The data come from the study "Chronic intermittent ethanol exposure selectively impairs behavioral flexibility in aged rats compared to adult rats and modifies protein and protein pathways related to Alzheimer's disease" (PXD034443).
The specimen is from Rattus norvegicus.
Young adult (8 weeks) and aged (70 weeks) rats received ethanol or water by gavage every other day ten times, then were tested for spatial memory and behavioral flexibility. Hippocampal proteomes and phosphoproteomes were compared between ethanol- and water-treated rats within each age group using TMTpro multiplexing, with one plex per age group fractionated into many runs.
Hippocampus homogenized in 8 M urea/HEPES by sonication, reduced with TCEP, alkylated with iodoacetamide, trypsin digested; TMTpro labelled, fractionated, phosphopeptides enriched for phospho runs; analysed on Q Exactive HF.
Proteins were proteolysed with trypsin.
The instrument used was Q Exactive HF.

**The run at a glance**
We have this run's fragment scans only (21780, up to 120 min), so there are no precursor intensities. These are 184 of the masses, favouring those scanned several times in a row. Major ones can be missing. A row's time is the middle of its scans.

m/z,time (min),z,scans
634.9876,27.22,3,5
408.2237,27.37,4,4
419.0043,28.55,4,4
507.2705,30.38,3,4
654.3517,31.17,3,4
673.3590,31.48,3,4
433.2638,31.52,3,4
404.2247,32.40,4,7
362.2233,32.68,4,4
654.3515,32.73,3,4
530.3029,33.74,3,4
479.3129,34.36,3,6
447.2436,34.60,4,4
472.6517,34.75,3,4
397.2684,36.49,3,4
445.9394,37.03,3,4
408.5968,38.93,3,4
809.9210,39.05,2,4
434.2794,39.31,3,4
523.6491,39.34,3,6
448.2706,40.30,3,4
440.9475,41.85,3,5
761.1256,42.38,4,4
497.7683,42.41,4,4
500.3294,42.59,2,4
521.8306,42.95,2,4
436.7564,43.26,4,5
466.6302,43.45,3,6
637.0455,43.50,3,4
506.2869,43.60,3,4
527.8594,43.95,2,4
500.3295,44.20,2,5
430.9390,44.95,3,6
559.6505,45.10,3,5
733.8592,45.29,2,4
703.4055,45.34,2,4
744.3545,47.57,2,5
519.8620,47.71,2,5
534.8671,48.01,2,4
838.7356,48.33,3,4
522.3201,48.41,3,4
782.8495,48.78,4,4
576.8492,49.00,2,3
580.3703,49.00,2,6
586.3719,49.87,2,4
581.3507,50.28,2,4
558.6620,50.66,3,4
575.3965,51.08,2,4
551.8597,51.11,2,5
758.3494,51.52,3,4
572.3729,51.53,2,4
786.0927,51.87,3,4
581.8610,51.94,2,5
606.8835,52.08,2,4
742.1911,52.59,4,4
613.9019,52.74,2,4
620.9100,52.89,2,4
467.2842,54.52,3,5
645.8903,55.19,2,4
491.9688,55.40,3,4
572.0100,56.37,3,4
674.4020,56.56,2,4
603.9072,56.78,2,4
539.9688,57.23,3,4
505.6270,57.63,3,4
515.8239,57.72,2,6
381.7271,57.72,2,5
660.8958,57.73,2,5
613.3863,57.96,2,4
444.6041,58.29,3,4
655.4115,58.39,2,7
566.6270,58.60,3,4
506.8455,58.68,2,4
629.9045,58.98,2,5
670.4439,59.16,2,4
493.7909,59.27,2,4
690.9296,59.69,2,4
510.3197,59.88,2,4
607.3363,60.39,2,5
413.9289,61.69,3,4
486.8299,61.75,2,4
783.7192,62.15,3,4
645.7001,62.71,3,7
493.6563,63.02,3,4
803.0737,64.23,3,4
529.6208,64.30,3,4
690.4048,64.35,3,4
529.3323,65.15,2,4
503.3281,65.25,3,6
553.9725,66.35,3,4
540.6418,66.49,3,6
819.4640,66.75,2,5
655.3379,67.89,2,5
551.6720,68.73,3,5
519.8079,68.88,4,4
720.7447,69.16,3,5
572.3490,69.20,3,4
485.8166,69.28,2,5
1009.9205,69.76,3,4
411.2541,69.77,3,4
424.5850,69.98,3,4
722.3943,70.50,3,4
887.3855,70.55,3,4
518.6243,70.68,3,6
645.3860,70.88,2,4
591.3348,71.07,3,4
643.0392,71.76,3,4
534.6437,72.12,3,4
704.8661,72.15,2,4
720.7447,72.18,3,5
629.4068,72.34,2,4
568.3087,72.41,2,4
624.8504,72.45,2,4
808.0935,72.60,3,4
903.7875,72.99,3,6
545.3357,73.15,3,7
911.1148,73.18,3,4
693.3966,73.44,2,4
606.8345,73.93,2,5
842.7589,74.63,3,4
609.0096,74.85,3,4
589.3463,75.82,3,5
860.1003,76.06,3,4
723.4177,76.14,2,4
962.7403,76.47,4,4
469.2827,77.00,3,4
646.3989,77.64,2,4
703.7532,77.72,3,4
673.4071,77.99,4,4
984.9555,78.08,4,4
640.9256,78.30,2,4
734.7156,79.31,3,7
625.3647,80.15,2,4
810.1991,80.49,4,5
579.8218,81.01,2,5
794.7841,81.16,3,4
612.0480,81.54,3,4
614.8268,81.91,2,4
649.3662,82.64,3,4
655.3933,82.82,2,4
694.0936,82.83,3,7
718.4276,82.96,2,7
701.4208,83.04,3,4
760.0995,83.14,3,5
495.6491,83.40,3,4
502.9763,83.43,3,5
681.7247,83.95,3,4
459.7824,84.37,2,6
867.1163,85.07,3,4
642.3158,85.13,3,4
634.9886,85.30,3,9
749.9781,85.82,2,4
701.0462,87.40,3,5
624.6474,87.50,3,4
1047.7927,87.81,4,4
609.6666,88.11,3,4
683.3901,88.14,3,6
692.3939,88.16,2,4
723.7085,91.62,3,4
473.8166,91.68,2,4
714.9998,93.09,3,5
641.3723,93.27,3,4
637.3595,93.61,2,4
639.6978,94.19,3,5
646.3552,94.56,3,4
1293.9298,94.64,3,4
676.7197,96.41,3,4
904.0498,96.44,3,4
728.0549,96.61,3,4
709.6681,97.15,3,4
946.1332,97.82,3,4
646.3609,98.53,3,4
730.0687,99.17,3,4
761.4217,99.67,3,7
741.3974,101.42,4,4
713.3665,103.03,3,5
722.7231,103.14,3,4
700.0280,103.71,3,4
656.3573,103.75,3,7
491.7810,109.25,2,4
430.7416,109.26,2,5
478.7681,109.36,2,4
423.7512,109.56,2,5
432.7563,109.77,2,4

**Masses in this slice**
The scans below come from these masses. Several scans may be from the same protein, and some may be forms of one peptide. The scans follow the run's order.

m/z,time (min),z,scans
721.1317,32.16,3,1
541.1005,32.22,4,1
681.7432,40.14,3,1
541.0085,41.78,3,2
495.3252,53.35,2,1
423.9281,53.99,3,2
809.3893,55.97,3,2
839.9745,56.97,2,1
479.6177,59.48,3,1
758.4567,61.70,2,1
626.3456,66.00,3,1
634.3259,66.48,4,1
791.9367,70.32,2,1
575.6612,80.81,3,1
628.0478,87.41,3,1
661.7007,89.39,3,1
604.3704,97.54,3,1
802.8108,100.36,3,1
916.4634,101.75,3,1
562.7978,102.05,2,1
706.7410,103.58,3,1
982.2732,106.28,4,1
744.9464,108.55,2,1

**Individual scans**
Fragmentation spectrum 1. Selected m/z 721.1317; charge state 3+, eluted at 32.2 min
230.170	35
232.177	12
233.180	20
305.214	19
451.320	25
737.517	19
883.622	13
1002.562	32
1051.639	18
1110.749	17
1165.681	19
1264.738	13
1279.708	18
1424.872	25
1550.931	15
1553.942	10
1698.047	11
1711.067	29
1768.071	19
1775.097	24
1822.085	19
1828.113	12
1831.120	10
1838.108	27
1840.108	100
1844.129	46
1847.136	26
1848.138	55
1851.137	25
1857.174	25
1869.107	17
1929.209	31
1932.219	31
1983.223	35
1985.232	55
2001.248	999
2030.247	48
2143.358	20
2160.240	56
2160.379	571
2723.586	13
Peak identities: whole tag = 305.214, y1 = 451.320, b1 = 737.517, y2 = 883.622, b4 = 1051.639, y4 = 1110.749, b5 = 1165.681, y7 = 1424.872, b7 = 1711.067
Possible identities:
1. [TMTpro]-K[TMTpro]GQENLK[TMTpro]K[TMTpro]: good, 90%
Source protein: Striatin (Strn, P70483) (or a close relative)

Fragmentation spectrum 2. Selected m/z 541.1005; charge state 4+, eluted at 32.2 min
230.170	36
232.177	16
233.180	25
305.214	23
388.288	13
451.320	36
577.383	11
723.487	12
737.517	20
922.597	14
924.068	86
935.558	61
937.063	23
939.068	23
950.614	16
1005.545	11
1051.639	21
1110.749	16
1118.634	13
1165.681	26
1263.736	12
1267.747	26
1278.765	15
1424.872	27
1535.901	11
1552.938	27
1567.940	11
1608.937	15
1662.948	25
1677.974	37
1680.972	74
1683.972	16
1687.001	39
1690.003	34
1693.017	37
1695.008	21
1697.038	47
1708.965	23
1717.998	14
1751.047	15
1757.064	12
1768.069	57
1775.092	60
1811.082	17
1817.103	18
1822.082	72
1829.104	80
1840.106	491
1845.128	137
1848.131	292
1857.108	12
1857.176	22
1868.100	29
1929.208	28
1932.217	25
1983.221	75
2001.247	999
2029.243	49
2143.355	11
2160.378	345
Same neutral mass as scan 1, at another charge and at about the same time. Recurring here: scan 1's b1, b4, b5, y1, y4 and y7.
Peak identities: whole tag = 305.214, y1 = 451.320, b1 = 737.517, b3 = 922.597, b4 = 1051.639, y4 = 1110.749, b5 = 1165.681, b6 = 1278.765, y7 = 1424.872
Possible identities:
1. [TMTpro]-K[TMTpro]GQENLK[TMTpro]K[TMTpro]: good, 90%
Source protein: Striatin (Strn, P70483) (or a close relative)

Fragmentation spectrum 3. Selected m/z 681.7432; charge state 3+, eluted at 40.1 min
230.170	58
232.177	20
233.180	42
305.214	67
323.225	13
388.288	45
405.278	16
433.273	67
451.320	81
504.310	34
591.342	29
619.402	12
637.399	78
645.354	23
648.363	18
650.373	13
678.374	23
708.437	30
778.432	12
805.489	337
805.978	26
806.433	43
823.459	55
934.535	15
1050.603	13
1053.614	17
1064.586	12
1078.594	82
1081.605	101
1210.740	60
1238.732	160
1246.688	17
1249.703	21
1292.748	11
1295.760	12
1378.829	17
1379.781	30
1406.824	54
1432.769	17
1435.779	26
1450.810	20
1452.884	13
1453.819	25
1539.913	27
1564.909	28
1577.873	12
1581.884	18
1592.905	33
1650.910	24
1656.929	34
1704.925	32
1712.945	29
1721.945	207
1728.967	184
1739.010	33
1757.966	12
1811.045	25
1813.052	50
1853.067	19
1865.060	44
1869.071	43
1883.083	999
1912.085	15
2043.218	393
Peak identities: whole tag = 305.214, a1 = 405.278, b1 = 433.273, y1 = 451.320, b2 = 504.310, b3 = 591.342, y5²⁺ = 619.402, y2 = 637.399, b4 = 678.374, y3 = 708.437, y4 = 805.489, y9²⁺ = 805.978, b5 = 806.433, a6 = 1210.740, b6 = 1238.732, a8 = 1378.829, b8 = 1406.824, y7 = 1452.884, y8 = 1539.913, a9 = 1564.909, b9 = 1592.905, prec = 2043.218
Possible identities:
1. [TMTpro]-QASSQK[TMTpro]PAWK[TMTpro]: firm, 99%
Source protein: Integrin-linked kinase-associated serine/threonine phosphatase 2C (Ilkap, Q9Z1Z6)

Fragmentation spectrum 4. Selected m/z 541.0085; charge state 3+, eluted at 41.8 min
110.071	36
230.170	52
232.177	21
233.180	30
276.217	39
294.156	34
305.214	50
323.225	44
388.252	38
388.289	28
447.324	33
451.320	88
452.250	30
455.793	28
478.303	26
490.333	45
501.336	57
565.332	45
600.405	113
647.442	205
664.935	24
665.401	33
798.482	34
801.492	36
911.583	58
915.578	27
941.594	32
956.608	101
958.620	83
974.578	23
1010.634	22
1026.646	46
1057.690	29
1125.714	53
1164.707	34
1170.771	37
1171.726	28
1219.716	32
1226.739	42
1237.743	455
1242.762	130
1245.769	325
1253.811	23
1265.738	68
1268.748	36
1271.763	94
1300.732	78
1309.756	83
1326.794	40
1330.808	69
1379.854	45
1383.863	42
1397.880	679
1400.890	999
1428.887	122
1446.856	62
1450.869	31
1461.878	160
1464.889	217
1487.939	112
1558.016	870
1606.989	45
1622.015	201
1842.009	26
Peak identities: whole tag = 305.214, y1 = 451.320, b1 = 452.250, b2-CH4SO = 501.336, b2 = 565.332, b3-CH4SO = 600.405, y3 = 647.442, b6 = 974.578
Possible identities:
1. [TMTpro]-M[Oxidation]LVPGRPVK[TMTpro]: good, 90%
Source protein: Dmx-like 2 (Dmxl2, A0A8I5ZMW1)

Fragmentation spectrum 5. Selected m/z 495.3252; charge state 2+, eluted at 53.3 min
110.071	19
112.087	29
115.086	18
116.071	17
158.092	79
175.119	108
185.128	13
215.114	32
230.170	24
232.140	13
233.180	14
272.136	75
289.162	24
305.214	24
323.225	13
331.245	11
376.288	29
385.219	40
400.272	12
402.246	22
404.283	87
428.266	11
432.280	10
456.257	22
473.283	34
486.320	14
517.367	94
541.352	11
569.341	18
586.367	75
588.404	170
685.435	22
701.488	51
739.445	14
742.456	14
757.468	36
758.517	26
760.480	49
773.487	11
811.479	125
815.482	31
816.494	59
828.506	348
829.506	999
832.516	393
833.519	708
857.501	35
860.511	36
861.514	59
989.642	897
Peak identities: imm(R-NH3) = 112.087, y1-NH3 = 158.092, y1 = 175.119, y2-NH3 = 215.114, y2 = 232.140, y3-NH3 = 272.136, y3 = 289.162, whole tag = 305.214, a1 = 376.288, y4-NH3 = 385.219, y4 = 402.246, b1 = 404.283, y5-NH3 = 456.257, y5 = 473.283, prec-H2O²⁺ = 486.320, b2 = 517.367, y6-NH3 = 569.341, y6 = 586.367, b3 = 588.404, b4 = 701.488, b5 = 758.517, prec = 989.642
Possible identities:
1. [TMTpro]-VLALGGR: firm, 99%
Source protein: Protein kinase C gamma type (Prkcg, P63319)

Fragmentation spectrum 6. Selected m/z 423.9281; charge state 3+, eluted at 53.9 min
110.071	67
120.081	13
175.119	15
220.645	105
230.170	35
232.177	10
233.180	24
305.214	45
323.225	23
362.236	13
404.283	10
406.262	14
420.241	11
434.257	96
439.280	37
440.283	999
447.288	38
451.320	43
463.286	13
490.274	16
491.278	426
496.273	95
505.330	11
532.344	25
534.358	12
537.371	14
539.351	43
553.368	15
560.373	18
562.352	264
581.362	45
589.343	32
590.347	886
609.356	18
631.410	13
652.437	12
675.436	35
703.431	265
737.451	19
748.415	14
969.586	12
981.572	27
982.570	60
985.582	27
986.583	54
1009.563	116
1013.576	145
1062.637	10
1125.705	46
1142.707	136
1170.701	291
Peak identities: imm(H) = 110.071, y1 = 175.119, whole tag = 305.214, b1 = 362.236, a2 = 463.286, b2 = 491.278, a3 = 562.352, y4 = 581.362, b3 = 590.347, b6 = 982.570
Possible identities:
1. [TMTpro]-GEVVHRLR: fair, 75%
Source protein: Gem-associated protein 5 (Gemin5, D3ZGD0), if the peptide is right

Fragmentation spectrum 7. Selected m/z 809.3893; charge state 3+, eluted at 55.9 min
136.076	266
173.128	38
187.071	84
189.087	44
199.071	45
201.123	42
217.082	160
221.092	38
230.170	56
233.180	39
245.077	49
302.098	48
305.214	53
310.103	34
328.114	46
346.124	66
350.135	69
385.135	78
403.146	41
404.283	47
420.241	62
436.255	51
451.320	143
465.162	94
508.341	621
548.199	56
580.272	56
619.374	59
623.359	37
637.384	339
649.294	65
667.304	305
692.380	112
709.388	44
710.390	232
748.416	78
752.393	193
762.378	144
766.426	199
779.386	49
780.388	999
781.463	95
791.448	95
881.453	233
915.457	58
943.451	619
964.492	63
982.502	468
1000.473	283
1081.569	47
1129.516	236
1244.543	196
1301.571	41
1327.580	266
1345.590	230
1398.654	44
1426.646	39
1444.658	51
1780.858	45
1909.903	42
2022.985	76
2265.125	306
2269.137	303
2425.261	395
Peak identities: imm(Y) = 136.076, internal SI-CO = 173.128, internal GE = 187.071, internal DT-CO = 189.087, internal DT-H2O = 199.071, internal SI = 201.123, internal DT = 217.082, internal YG = 221.092, internal ED = 245.077, internal GED = 302.098, whole tag = 305.214, internal EDT-H2O = 328.114, internal EDT = 346.124, internal YGE = 350.135, internal GEDT = 403.146, b1 = 420.241, y1 = 451.320, internal YGED = 465.162, y2 = 508.341, b2 = 580.272, y3-H2O = 619.374, y3 = 637.384, b3-H2O = 649.294, b3 = 667.304, y4-H2O = 748.416, a4 = 752.393, b4-H2O = 762.378, y4 = 766.426, b4 = 780.388, y5 = 881.453, a5 = 915.457, b5 = 943.451, y6-H2O = 964.492, y6 = 982.502, b6 = 1000.473, y7 = 1081.569, b7 = 1129.516, b8 = 1244.543, b9-H2O = 1327.580, b9 = 1345.590, b10-H2O = 1426.646, b10 = 1444.658
Possible identities:
1. [TMTpro]-DC[Carbamidomethyl]SIYGEDTVTDEEGK[TMTpro]: firm, 99%
Source protein: Nodal modulator 1 (Nomo1, D3ZSA9)

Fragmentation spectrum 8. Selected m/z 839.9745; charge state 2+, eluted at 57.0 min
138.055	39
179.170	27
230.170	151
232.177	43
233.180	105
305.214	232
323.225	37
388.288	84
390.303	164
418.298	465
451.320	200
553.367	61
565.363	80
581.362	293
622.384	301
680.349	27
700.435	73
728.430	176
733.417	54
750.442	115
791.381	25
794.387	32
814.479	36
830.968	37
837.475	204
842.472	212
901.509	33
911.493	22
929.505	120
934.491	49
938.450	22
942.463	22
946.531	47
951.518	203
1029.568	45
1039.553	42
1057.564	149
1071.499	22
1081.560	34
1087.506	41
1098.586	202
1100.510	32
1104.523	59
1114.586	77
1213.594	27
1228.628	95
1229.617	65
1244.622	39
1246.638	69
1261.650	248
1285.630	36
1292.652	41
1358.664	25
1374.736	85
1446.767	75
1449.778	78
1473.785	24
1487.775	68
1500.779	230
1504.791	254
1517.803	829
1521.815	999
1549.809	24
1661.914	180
Peak identities: whole tag = 305.214, a1 = 390.303, b1 = 418.298, y1 = 451.320, a2 = 553.367, y2 = 565.363, b2 = 581.362, y3 = 622.384, a3 = 700.435, b3 = 728.430, y4-NH3 = 733.417, y4 = 750.442, a4 = 814.479, prec-H2O²⁺ = 830.968, y5 = 837.475, b4 = 842.472, a5 = 901.509, b5-H2O = 911.493, b5 = 929.505, y6-NH3 = 934.491, y6 = 951.518, a6 = 1029.568, b6-H2O = 1039.553, b6 = 1057.564, y7-NH3 = 1081.560, y7 = 1098.586, b7 = 1114.586, b8 = 1228.628, y8-NH3 = 1244.622, y8 = 1261.650
Possible identities:
1. [TMTpro]-LYFNSQGNK[TMTpro]: firm, 99%
Source protein: Dmx-like 2 (Dmxl2, A0A8I5ZMW1)

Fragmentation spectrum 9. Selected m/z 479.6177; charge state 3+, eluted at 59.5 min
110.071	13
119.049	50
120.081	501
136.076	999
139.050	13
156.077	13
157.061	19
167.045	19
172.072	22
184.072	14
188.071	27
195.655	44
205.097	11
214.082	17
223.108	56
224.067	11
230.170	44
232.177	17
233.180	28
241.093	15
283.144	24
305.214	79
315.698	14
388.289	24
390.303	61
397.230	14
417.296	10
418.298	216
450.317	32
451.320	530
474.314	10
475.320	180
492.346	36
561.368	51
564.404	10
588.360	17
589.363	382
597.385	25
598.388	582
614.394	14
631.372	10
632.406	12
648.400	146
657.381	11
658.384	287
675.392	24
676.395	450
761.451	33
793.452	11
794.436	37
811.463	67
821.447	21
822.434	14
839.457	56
Peak identities: imm(F) = 120.081, imm(Y) = 136.076, internal GN = 172.072, whole tag = 305.214, a1 = 390.303, b1 = 418.298, y1 = 451.320, b2 = 475.320, a3 = 561.368, b3 = 589.363, y2 = 598.388, a4 = 648.400, b4-H2O = 658.384, b4 = 676.395, y3 = 761.451, a5 = 811.463, b5-H2O = 821.447, b5-NH3 = 822.434, b5 = 839.457
Possible identities:
1. [TMTpro]-IGNSYFK[TMTpro]: firm, 99%
Source protein: Stress-induced-phosphoprotein 1 (Stip1, O35814)

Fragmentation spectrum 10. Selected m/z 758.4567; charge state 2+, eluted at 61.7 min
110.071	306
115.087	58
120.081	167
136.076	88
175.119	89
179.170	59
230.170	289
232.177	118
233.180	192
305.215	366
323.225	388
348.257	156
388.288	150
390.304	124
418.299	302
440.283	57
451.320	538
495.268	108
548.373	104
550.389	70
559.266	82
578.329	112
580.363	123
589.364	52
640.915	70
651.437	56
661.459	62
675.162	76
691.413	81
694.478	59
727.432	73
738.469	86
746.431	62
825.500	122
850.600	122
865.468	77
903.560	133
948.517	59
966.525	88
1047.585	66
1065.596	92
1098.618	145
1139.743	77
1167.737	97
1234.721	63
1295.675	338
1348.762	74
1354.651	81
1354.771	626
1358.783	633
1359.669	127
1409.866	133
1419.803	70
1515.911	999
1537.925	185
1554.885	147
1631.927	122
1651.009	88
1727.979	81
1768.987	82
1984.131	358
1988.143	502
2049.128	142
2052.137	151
Peak identities: whole tag = 305.215, a1 = 390.304, b1 = 418.299, y1 = 451.320, y2 = 550.389, b2 = 578.329, y3 = 651.437, b3 = 691.413, y4 = 738.469, y5 = 825.500, b6-H2O = 948.517, b6 = 966.525, b7-H2O = 1047.585, b7 = 1065.596, y7 = 1098.618, prec = 1515.911
Possible identities:
1. [TMTpro]-LC[Carbamidomethyl]LSSTVK[TMTpro]: firm, 99%
Source protein: Serine/threonine-protein kinase (Ulk1, D3ZMG0)
Likely also present: [TMTpro]-LK[TMTpro]PGYLEQLPGM[Oxidation]M[Oxidation]R [z=3] - y1 = 175.119, b2 = 850.600, b5 = 1167.737, b7 = 1409.866, b8 = 1537.925, b9 = 1651.009

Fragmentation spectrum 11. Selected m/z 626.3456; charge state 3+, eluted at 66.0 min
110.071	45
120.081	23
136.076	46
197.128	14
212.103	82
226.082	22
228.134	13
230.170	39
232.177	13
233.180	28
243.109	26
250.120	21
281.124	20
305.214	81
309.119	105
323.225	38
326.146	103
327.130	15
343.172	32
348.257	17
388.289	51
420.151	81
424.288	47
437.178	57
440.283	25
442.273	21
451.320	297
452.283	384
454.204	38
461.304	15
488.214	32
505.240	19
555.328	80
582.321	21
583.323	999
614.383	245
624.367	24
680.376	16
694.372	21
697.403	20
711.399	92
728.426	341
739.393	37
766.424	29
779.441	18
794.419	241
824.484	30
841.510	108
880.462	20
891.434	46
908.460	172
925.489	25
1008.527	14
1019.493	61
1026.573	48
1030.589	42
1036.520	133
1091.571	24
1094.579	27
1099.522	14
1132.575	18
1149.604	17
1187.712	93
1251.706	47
Peak identities: imm(F) = 120.081, imm(Y) = 136.076, internal PN = 212.103, internal LN = 228.134, internal NQ = 243.109, whole tag = 305.214, internal PNN = 326.146, a1 = 424.288, y1 = 451.320, b1 = 452.283, internal PNNQ = 454.204, a2 = 555.328, b2 = 583.323, y2 = 614.383, b3 = 680.376, y3-NH3 = 711.399, y3 = 728.426, a4 = 766.424, b4 = 794.419, y4-NH3 = 824.484, y4 = 841.510, a5 = 880.462, b5-NH3 = 891.434, b5 = 908.460, a6 = 1008.527, b6-NH3 = 1019.493, b6 = 1036.520, b7-NH3 = 1132.575, b7 = 1149.604
Possible identities:
1. [TMTpro]-FMPNNQLNYK[TMTpro]: firm, 99%
Source protein: Spermatogenesis-associated protein 2 (Spata2, Q66HP6)

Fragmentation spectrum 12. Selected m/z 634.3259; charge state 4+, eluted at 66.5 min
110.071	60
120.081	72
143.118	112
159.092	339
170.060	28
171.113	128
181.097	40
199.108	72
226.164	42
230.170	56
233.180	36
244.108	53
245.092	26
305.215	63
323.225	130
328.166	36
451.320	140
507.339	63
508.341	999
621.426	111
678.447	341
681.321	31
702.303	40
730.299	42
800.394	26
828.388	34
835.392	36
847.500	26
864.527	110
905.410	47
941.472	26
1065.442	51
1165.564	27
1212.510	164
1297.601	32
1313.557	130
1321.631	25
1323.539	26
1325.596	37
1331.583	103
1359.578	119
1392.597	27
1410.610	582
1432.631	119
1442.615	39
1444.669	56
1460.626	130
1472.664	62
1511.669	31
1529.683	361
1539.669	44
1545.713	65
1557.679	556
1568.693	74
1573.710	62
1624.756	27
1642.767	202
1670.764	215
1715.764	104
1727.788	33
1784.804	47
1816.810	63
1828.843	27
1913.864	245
Peak identities: imm(H) = 110.071, imm(F) = 120.081, internal GI-CO = 143.118, imm(W) = 159.092, internal GI = 171.113, y1²⁺ = 226.164, internal WG = 244.108, whole tag = 305.215, y1 = 451.320, y2 = 508.341, y3 = 621.426, y4 = 678.447, y5-NH3 = 847.500, y5 = 864.527, b9-H2O = 1392.597, b9 = 1410.610, a10 = 1529.683, b10-H2O = 1539.669, b10 = 1557.679, a11 = 1642.767, b11 = 1670.764, b13 = 1913.864
Possible identities:
1. [TMTpro]-PTFC[Carbamidomethyl]SHC[Carbamidomethyl]TDFIWGIGK[TMTpro]: good, 90%
Source protein: Protein kinase C gamma type (Prkcg, P63319)

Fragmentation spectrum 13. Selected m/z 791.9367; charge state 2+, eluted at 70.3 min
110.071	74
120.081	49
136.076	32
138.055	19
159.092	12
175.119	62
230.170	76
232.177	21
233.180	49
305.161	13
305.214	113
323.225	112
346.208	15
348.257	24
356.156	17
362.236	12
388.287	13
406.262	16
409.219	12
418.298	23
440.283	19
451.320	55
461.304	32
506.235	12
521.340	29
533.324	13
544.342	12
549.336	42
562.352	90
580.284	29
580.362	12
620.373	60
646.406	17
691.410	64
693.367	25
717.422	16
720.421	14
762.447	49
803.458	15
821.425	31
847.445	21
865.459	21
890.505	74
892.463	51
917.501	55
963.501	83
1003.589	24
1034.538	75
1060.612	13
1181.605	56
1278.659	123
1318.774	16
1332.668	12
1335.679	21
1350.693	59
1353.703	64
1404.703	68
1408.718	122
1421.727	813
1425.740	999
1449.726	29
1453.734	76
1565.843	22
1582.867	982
Peak identities: imm(F) = 120.081, y1 = 175.119, y2-NH3 = 305.161, whole tag = 305.214, y3 = 409.219, y4-NH3 = 506.235, a2 = 521.340, b2 = 549.336, y5 = 580.284, b3 = 620.373, b4 = 691.410, y6 = 693.367, b5 = 762.447, y7 = 821.425, b6 = 890.505, y8 = 892.463, y9 = 963.501, b7 = 1003.589, y10 = 1034.538, b8 = 1060.612, y11 = 1181.605, prec = 1582.867
Possible identities:
1. [TMTpro]-PFAAAQIGNSFR: firm, 99%
Source protein: Glycine--tRNA ligase (Gars1, Q5I0G4)

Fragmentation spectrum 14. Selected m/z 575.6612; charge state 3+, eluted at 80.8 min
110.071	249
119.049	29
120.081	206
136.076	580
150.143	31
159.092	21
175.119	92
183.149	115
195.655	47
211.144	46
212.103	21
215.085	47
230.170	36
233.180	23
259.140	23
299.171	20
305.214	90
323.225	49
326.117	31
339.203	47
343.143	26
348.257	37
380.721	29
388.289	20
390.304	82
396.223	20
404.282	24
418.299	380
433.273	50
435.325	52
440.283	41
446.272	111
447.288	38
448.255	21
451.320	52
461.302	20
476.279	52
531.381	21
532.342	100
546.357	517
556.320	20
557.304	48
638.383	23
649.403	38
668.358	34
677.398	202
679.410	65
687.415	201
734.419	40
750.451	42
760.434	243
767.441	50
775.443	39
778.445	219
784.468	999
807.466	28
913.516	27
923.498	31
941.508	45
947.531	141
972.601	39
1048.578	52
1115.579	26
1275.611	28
Peak identities: imm(Y) = 136.076, y1 = 175.119, internal PL-CO = 183.149, internal PL = 211.144, y2-NH3 = 259.140, internal LQG = 299.171, whole tag = 305.214, internal PLQ = 339.203, a1 = 390.304, internal PLQG = 396.223, b1 = 418.299, y4 = 446.272, b2 = 546.357, y5-H2O = 556.320, y5-NH3 = 557.304, a3 = 649.403, b3 = 677.398, y6 = 687.415, a4 = 750.451, b4-H2O = 760.434, y7-NH3 = 767.441, b4 = 778.445, y7 = 784.468, a5 = 913.516, b5-H2O = 923.498, b5 = 941.508, y8 = 947.531, y9 = 1048.578
Possible identities:
1. [TMTpro]-IQMTYPLQGLTR: firm, 99%
Source protein: Cell adhesion molecule 1 (Cadm1, Q6AYP5)

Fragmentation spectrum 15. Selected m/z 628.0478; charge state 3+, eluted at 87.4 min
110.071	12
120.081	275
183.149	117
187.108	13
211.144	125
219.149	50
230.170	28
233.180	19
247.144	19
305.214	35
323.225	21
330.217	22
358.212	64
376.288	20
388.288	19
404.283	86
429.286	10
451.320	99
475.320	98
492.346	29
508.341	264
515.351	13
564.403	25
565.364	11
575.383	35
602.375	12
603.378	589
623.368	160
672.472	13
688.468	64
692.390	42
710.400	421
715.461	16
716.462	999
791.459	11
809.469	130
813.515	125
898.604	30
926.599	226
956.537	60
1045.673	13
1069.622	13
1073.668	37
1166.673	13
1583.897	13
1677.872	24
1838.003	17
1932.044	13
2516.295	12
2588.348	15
Peak identities: imm(F) = 120.081, internal LP-CO = 183.149, internal VS = 187.108, internal LP = 211.144, internal FV-CO = 219.149, internal FV = 247.144, whole tag = 305.214, internal PLF = 358.212, a1 = 376.288, b1 = 404.283, y1 = 451.320, b2 = 475.320, y2 = 508.341, a3 = 575.383, b3 = 603.378, y3 = 623.368, a4 = 688.468, y4-H2O = 692.390, y4 = 710.400, b4 = 716.462, y5-H2O = 791.459, y5 = 809.469, b5 = 813.515, a6 = 898.604, b6 = 926.599, y6 = 956.537, a7 = 1045.673, y7 = 1069.622, b7 = 1073.668, y8 = 1166.673
Possible identities:
1. [TMTpro]-VAQLPLFVSDGK[TMTpro]: firm, 99%
Source protein: Neuronal pentraxin-2 (Nptx2, P97738)

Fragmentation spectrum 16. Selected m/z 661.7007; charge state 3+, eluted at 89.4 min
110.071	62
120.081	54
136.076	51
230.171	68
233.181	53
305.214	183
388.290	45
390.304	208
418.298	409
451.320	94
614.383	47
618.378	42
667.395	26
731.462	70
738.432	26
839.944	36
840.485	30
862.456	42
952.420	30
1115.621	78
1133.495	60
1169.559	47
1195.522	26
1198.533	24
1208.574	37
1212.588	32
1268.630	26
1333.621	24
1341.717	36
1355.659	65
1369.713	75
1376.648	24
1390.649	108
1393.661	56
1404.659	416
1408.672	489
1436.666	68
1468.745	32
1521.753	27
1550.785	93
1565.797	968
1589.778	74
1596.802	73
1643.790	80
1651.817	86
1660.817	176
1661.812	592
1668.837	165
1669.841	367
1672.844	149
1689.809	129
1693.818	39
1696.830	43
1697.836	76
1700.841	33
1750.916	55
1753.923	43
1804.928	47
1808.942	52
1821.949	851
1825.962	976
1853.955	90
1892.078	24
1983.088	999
Peak identities: imm(F) = 120.081, imm(Y) = 136.076, whole tag = 305.214, a1 = 390.304, b1 = 418.298, y1 = 451.320, y2 = 614.383, y4 = 862.456, y6 = 1169.559, y7 = 1268.630, a9 = 1341.717, y8 = 1355.659, b9 = 1369.713, y9 = 1468.745, y10 = 1565.797, prec = 1983.088
Possible identities:
1. [TMTpro]-IPLSVC[Carbamidomethyl]FPEYK[TMTpro] plus a sodium ion in place of a proton (+21.982 Da), site not determined: good, 90%
Source protein: Guanine nucleotide-binding protein G(z) subunit alpha (Gnaz, P19627)

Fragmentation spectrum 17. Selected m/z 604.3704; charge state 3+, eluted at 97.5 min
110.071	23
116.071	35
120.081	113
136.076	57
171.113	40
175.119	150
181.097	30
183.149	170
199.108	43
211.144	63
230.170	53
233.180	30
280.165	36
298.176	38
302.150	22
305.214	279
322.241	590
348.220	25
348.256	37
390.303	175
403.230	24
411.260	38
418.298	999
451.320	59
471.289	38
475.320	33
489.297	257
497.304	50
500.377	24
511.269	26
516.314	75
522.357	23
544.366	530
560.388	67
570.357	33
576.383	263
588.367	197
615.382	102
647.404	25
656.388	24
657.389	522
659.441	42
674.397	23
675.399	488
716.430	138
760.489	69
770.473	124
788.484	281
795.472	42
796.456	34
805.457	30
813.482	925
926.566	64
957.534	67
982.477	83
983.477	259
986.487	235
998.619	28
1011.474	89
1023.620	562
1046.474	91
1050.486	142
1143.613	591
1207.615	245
Peak identities: internal PT-CO = 171.113, y1 = 175.119, internal PT-H2O = 181.097, internal LP-CO = 183.149, internal PT = 199.108, internal LP = 211.144, internal SLP-H2O = 280.165, internal SLP = 298.176, whole tag = 305.214, y3 = 403.230, internal SLPL = 411.260, b2-H2O = 471.289, b2 = 489.297, y4 = 516.314, b3-H2O = 570.357, b3 = 588.367, y5 = 615.382, a4 = 647.404, b4-H2O = 657.389, b4 = 675.399, y6 = 716.430, a5 = 760.489, b5-H2O = 770.473, b5 = 788.484, y7-H2O = 795.472, y7-NH3 = 796.456, y7 = 813.482, y8 = 926.566, b7 = 998.619, y9 = 1023.620
Possible identities:
1. [TMTpro]-PSVSLPLPTVLLDR: firm, 99%
Source protein: Dmx-like 2 (Dmxl2, A0A8I5ZMW1)

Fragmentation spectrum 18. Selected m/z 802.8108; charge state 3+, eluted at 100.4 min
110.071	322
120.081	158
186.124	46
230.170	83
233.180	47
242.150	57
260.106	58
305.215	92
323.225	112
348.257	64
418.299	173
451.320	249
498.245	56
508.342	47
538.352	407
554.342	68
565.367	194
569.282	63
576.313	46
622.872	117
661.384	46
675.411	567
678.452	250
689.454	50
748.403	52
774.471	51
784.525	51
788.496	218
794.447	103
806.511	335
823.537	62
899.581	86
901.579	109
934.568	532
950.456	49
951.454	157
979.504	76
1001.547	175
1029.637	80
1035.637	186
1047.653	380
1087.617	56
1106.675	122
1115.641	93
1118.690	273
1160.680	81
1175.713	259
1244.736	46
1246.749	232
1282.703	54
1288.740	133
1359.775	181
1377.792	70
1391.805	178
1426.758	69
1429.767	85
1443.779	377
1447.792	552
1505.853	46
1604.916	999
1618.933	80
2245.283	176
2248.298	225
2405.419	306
Peak identities: imm(H) = 110.071, imm(F) = 120.081, internal LQ = 242.150, internal MQ = 260.106, whole tag = 305.215, b1 = 418.299, y1 = 451.320, y2 = 538.352, b2 = 565.367, y3 = 675.411, b3 = 678.452, y4 = 788.496, b4 = 806.511, y5 = 901.579, b5 = 934.568, y6 = 1029.637, b6 = 1047.653, b7 = 1118.690, y7 = 1160.680, b8 = 1175.713, b9 = 1246.749, y9 = 1288.740, y10 = 1359.775, b10 = 1377.792, b11 = 1505.853, b12 = 1618.933
Possible identities:
1. [TMTpro]-LFLQQIAGAMQLLHSK[TMTpro]: firm, 99%
Source protein: Serine/threonine-protein kinase (Ulk1, D3ZMG0)

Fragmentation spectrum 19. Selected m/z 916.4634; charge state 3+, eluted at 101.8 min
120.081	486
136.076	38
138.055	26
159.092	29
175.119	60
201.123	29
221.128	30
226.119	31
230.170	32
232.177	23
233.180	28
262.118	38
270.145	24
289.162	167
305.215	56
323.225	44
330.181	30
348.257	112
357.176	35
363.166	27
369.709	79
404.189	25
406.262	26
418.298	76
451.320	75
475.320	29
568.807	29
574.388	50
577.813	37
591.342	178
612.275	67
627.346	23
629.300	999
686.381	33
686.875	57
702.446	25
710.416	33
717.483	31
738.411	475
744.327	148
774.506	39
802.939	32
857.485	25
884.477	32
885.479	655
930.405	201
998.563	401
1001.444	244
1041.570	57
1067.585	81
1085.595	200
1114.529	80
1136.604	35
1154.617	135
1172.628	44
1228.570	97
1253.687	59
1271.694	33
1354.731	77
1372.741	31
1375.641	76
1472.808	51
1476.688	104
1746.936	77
Peak identities: imm(F) = 120.081, imm(W) = 159.092, y1 = 175.119, internal LS = 201.123, internal PQ = 226.119, internal FN = 262.118, y2 = 289.162, whole tag = 305.215, internal TFN = 363.166, y3 = 404.189, b1 = 406.262, b3 = 591.342, y5-NH3 = 612.275, y5 = 629.300, a4 = 710.416, b4 = 738.411, y6 = 744.327, a5 = 857.485, b5 = 885.479, y7 = 930.405, b6 = 998.563, y8 = 1001.444, b7-H2O = 1067.585, b7 = 1085.595, y9 = 1114.529, b8-H2O = 1154.617, b8 = 1172.628, y10 = 1228.570, b9-H2O = 1253.687, b9 = 1271.694, b10-H2O = 1354.731, b10 = 1372.741, y11 = 1375.641, y12 = 1476.688, b13 = 1746.936
Possible identities:
1. [TMTpro]-TGQFFLSSVTFNLAWDPQDNR: firm, 99%
Source protein: Dmx-like 2 (Dmxl2, A0A8I5ZMW1)

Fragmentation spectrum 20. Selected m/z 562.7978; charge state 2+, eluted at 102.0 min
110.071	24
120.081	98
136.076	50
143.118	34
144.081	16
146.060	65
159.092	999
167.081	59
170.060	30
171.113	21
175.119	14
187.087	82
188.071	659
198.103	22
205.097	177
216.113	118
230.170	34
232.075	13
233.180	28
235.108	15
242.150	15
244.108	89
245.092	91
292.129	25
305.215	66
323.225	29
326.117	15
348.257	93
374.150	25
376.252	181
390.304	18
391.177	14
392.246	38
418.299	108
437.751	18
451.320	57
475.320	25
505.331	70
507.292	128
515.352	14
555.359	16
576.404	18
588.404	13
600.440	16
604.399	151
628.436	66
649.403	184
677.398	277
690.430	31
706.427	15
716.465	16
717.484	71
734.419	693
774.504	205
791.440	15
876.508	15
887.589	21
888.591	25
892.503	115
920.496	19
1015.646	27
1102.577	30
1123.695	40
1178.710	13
Peak identities: internal GI-CO = 143.118, imm(W) = 159.092, internal GI = 171.113, y1-H2O = 187.087, y1 = 205.097, internal GW-CO = 216.113, internal GW = 244.108, whole tag = 305.215, a1 = 348.257, b1 = 376.252, y2 = 391.177, b2 = 507.292, a4 = 649.403, b4 = 677.398, a5 = 706.427, b5 = 734.419, a6 = 892.503, b6 = 920.496
Possible identities:
1. [TMTpro]-AMGIGWW: good, 95%
Source protein: Dmx-like 2 (Dmxl2, A0A8I5ZMW1)

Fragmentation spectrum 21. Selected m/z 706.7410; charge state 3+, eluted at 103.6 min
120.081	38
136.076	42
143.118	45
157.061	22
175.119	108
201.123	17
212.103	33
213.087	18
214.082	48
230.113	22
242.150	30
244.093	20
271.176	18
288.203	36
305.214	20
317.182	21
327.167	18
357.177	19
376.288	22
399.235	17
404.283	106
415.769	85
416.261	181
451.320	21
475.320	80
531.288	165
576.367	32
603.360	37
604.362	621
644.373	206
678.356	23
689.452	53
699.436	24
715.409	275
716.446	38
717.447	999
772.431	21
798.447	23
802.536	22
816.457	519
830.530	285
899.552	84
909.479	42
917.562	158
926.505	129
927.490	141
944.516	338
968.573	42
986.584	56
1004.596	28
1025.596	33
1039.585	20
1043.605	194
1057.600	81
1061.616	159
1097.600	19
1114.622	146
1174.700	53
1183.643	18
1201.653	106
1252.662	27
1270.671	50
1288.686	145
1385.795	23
Peak identities: y1 = 175.119, internal LS = 201.123, internal QT-H2O = 212.103, internal QT = 230.113, internal LQ = 242.150, internal DQ = 244.093, y2-NH3 = 271.176, y2 = 288.203, whole tag = 305.214, internal IDQ = 357.177, a1 = 376.288, y3-NH3 = 399.235, b1 = 404.283, y3 = 416.261, b2 = 475.320, y4 = 531.288, a3 = 576.367, b3 = 604.362, y5 = 644.373, a4 = 689.452, b4-H2O = 699.436, y6 = 715.409, b4 = 717.447, y7-H2O = 798.447, a5 = 802.536, y7 = 816.457, b5 = 830.530, b6-H2O = 899.552, b6 = 917.562, y8-H2O = 926.505, y8-NH3 = 927.490, y8 = 944.516, b7-H2O = 986.584, b7 = 1004.596, y9-H2O = 1039.585, b8-H2O = 1043.605, y9 = 1057.600, b8 = 1061.616, y10-NH3 = 1097.600, y10 = 1114.622, b9 = 1174.700, y11-H2O = 1183.643, y11 = 1201.653, y12-H2O = 1270.671, y12 = 1288.686, b11-H2O = 1385.795
Possible identities:
1. [TMTpro]-VAELLSSGLQTAIDQIR: firm, 99%
Source protein: Serine/threonine-protein kinase (Ulk1, D3ZMG0)

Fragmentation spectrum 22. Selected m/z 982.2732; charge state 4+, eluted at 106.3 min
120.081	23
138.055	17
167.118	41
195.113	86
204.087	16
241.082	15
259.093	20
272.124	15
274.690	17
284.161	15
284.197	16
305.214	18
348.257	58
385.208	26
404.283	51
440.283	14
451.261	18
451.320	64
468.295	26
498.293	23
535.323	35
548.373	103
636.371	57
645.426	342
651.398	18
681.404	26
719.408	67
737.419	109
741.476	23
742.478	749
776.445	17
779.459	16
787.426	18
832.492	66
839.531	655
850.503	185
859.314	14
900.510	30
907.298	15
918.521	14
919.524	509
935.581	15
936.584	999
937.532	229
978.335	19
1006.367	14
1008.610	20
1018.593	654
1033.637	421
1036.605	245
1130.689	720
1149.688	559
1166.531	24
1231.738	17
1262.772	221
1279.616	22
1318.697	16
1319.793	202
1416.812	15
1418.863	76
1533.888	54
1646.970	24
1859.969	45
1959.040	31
Peak identities: internal PP-CO = 167.118, internal PP = 195.113, internal EE-H2O = 241.082, internal EE = 259.093, internal GVD = 272.124, y2²⁺ = 274.690, internal LLG = 284.197, whole tag = 305.214, internal LGVD = 385.208, b1 = 404.283, y1 = 451.320, b2 = 535.323, y2 = 548.373, b3 = 636.371, y3 = 645.426, b4-H2O = 719.408, b4 = 737.419, y4 = 742.478, b5-H2O = 832.492, y5 = 839.531, b5 = 850.503, b6-H2O = 919.524, y6 = 936.584, b6 = 937.532, a7 = 1008.610, b7-H2O = 1018.593, y7 = 1033.637, b7 = 1036.605, y8 = 1130.689, b8 = 1149.688, y9 = 1231.738, b9 = 1262.772, b10 = 1319.793, b11 = 1418.863, b12 = 1533.888, b13 = 1646.970
Possible identities:
1. [TMTpro]-VMTTLSVLLGVDLGSMDEEEEAATPPPPPPPK[TMTpro]: firm, 99%
Source protein: Stress-induced-phosphoprotein 1 (Stip1, O35814)

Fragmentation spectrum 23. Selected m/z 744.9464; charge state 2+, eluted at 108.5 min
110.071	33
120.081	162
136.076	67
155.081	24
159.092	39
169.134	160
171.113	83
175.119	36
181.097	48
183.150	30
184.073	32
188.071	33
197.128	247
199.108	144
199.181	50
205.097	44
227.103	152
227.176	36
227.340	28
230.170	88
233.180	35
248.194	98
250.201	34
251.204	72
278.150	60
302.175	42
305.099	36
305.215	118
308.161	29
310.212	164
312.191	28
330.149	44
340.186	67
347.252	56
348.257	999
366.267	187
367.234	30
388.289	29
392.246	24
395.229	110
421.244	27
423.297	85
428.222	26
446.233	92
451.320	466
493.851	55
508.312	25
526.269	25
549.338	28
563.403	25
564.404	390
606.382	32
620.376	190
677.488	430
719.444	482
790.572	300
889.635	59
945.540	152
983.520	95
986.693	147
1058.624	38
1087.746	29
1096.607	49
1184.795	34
Peak identities: b2 = 305.099, whole tag = 305.215, internal PVI = 310.212, internal MPT = 330.149, internal PTPV = 395.229, internal PVIL = 423.297, y1 = 451.320, y6²⁺ = 493.851, internal PTPVI = 508.312, y2 = 564.404, y3 = 677.488, y4 = 790.572, y5 = 889.635, y6 = 986.693, y7 = 1087.746, y8 = 1184.795
Possible identities:
1. [Acetyl]-MMPTPVILLK[TMTpro]: firm, 99%
Source protein: T-complex protein 1 subunit eta (Cct7, A0A8I6AR12)

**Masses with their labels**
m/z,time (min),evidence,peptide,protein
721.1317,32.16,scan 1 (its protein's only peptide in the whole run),[TMTpro]-K[TMTpro]GQENLK[TMTpro]K[TMTpro],Strn (or a close relative) (rests on one peptide)
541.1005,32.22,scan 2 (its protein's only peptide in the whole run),[TMTpro]-K[TMTpro]GQENLK[TMTpro]K[TMTpro],Strn (or a close relative) (rests on one peptide)
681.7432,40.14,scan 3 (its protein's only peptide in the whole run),[TMTpro]-QASSQK[TMTpro]PAWK[TMTpro],Ilkap (rests on one peptide)
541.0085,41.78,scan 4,[TMTpro]-M[Oxidation]LVPGRPVK[TMTpro],Dmxl2
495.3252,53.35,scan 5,[TMTpro]-VLALGGR,Prkcg
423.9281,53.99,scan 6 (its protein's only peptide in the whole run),[TMTpro]-GEVVHRLR (uncertain),"Gemin5, if the peptide is right (rests on one peptide)"
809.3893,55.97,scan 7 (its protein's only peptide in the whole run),[TMTpro]-DC[Carbamidomethyl]SIYGEDTVTDEEGK[TMTpro],Nomo1 (rests on one peptide)
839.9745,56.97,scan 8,[TMTpro]-LYFNSQGNK[TMTpro],Dmxl2
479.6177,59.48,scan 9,[TMTpro]-IGNSYFK[TMTpro],Stip1
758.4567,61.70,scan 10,[TMTpro]-LC[Carbamidomethyl]LSSTVK[TMTpro],Ulk1
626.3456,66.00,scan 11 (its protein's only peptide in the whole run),[TMTpro]-FMPNNQLNYK[TMTpro],Spata2 (rests on one peptide)
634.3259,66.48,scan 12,[TMTpro]-PTFC[Carbamidomethyl]SHC[Carbamidomethyl]TDFIWGIGK[TMTpro],Prkcg
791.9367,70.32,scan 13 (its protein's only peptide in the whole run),[TMTpro]-PFAAAQIGNSFR,Gars1 (rests on one peptide)
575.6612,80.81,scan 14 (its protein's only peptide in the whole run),[TMTpro]-IQMTYPLQGLTR,Cadm1 (rests on one peptide)
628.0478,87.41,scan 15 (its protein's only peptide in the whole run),[TMTpro]-VAQLPLFVSDGK[TMTpro],Nptx2 (rests on one peptide)
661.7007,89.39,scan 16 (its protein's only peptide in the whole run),"[TMTpro]-IPLSVC[Carbamidomethyl]FPEYK[TMTpro] and a sodium ion in place of a proton (+21.982 Da), position not fixed by the fragments",Gnaz (rests on one peptide)
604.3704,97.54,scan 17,[TMTpro]-PSVSLPLPTVLLDR,Dmxl2
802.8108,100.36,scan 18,[TMTpro]-LFLQQIAGAMQLLHSK[TMTpro],Ulk1
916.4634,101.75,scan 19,[TMTpro]-TGQFFLSSVTFNLAWDPQDNR,Dmxl2
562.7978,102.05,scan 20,[TMTpro]-AMGIGWW,Dmxl2
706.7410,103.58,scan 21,[TMTpro]-VAELLSSGLQTAIDQIR,Ulk1
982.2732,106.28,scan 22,[TMTpro]-VMTTLSVLLGVDLGSMDEEEEAATPPPPPPPK[TMTpro],Stip1
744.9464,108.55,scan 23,[Acetyl]-MMPTPVILLK[TMTpro],Cct7

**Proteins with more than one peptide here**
- Scans 4, 8, 17, 19 and 20: 5 peptides of Dmx-like 2 (Dmxl2, A0A8I5ZMW1). These scans cover residues 104-124, 480-493, 1633-1639, 2421-2429 and 2811-2819 of its 3035 residues.
- Scans 5 and 12: 2 peptides of Protein kinase C gamma type (Prkcg, P63319). These scans cover residues 46-61 and 402-408 of its 697 residues.
- Scans 9 and 22: 2 peptides of Stress-induced-phosphoprotein 1 (Stip1, O35814). These scans cover residues 175-206 and 306-312 of its 543 residues.
- Scans 10, 18 and 21: 3 peptides of Serine/threonine-protein kinase (Ulk1, D3ZMG0). These scans cover residues 117-132, 913-929 and 933-940 of its 1057 residues.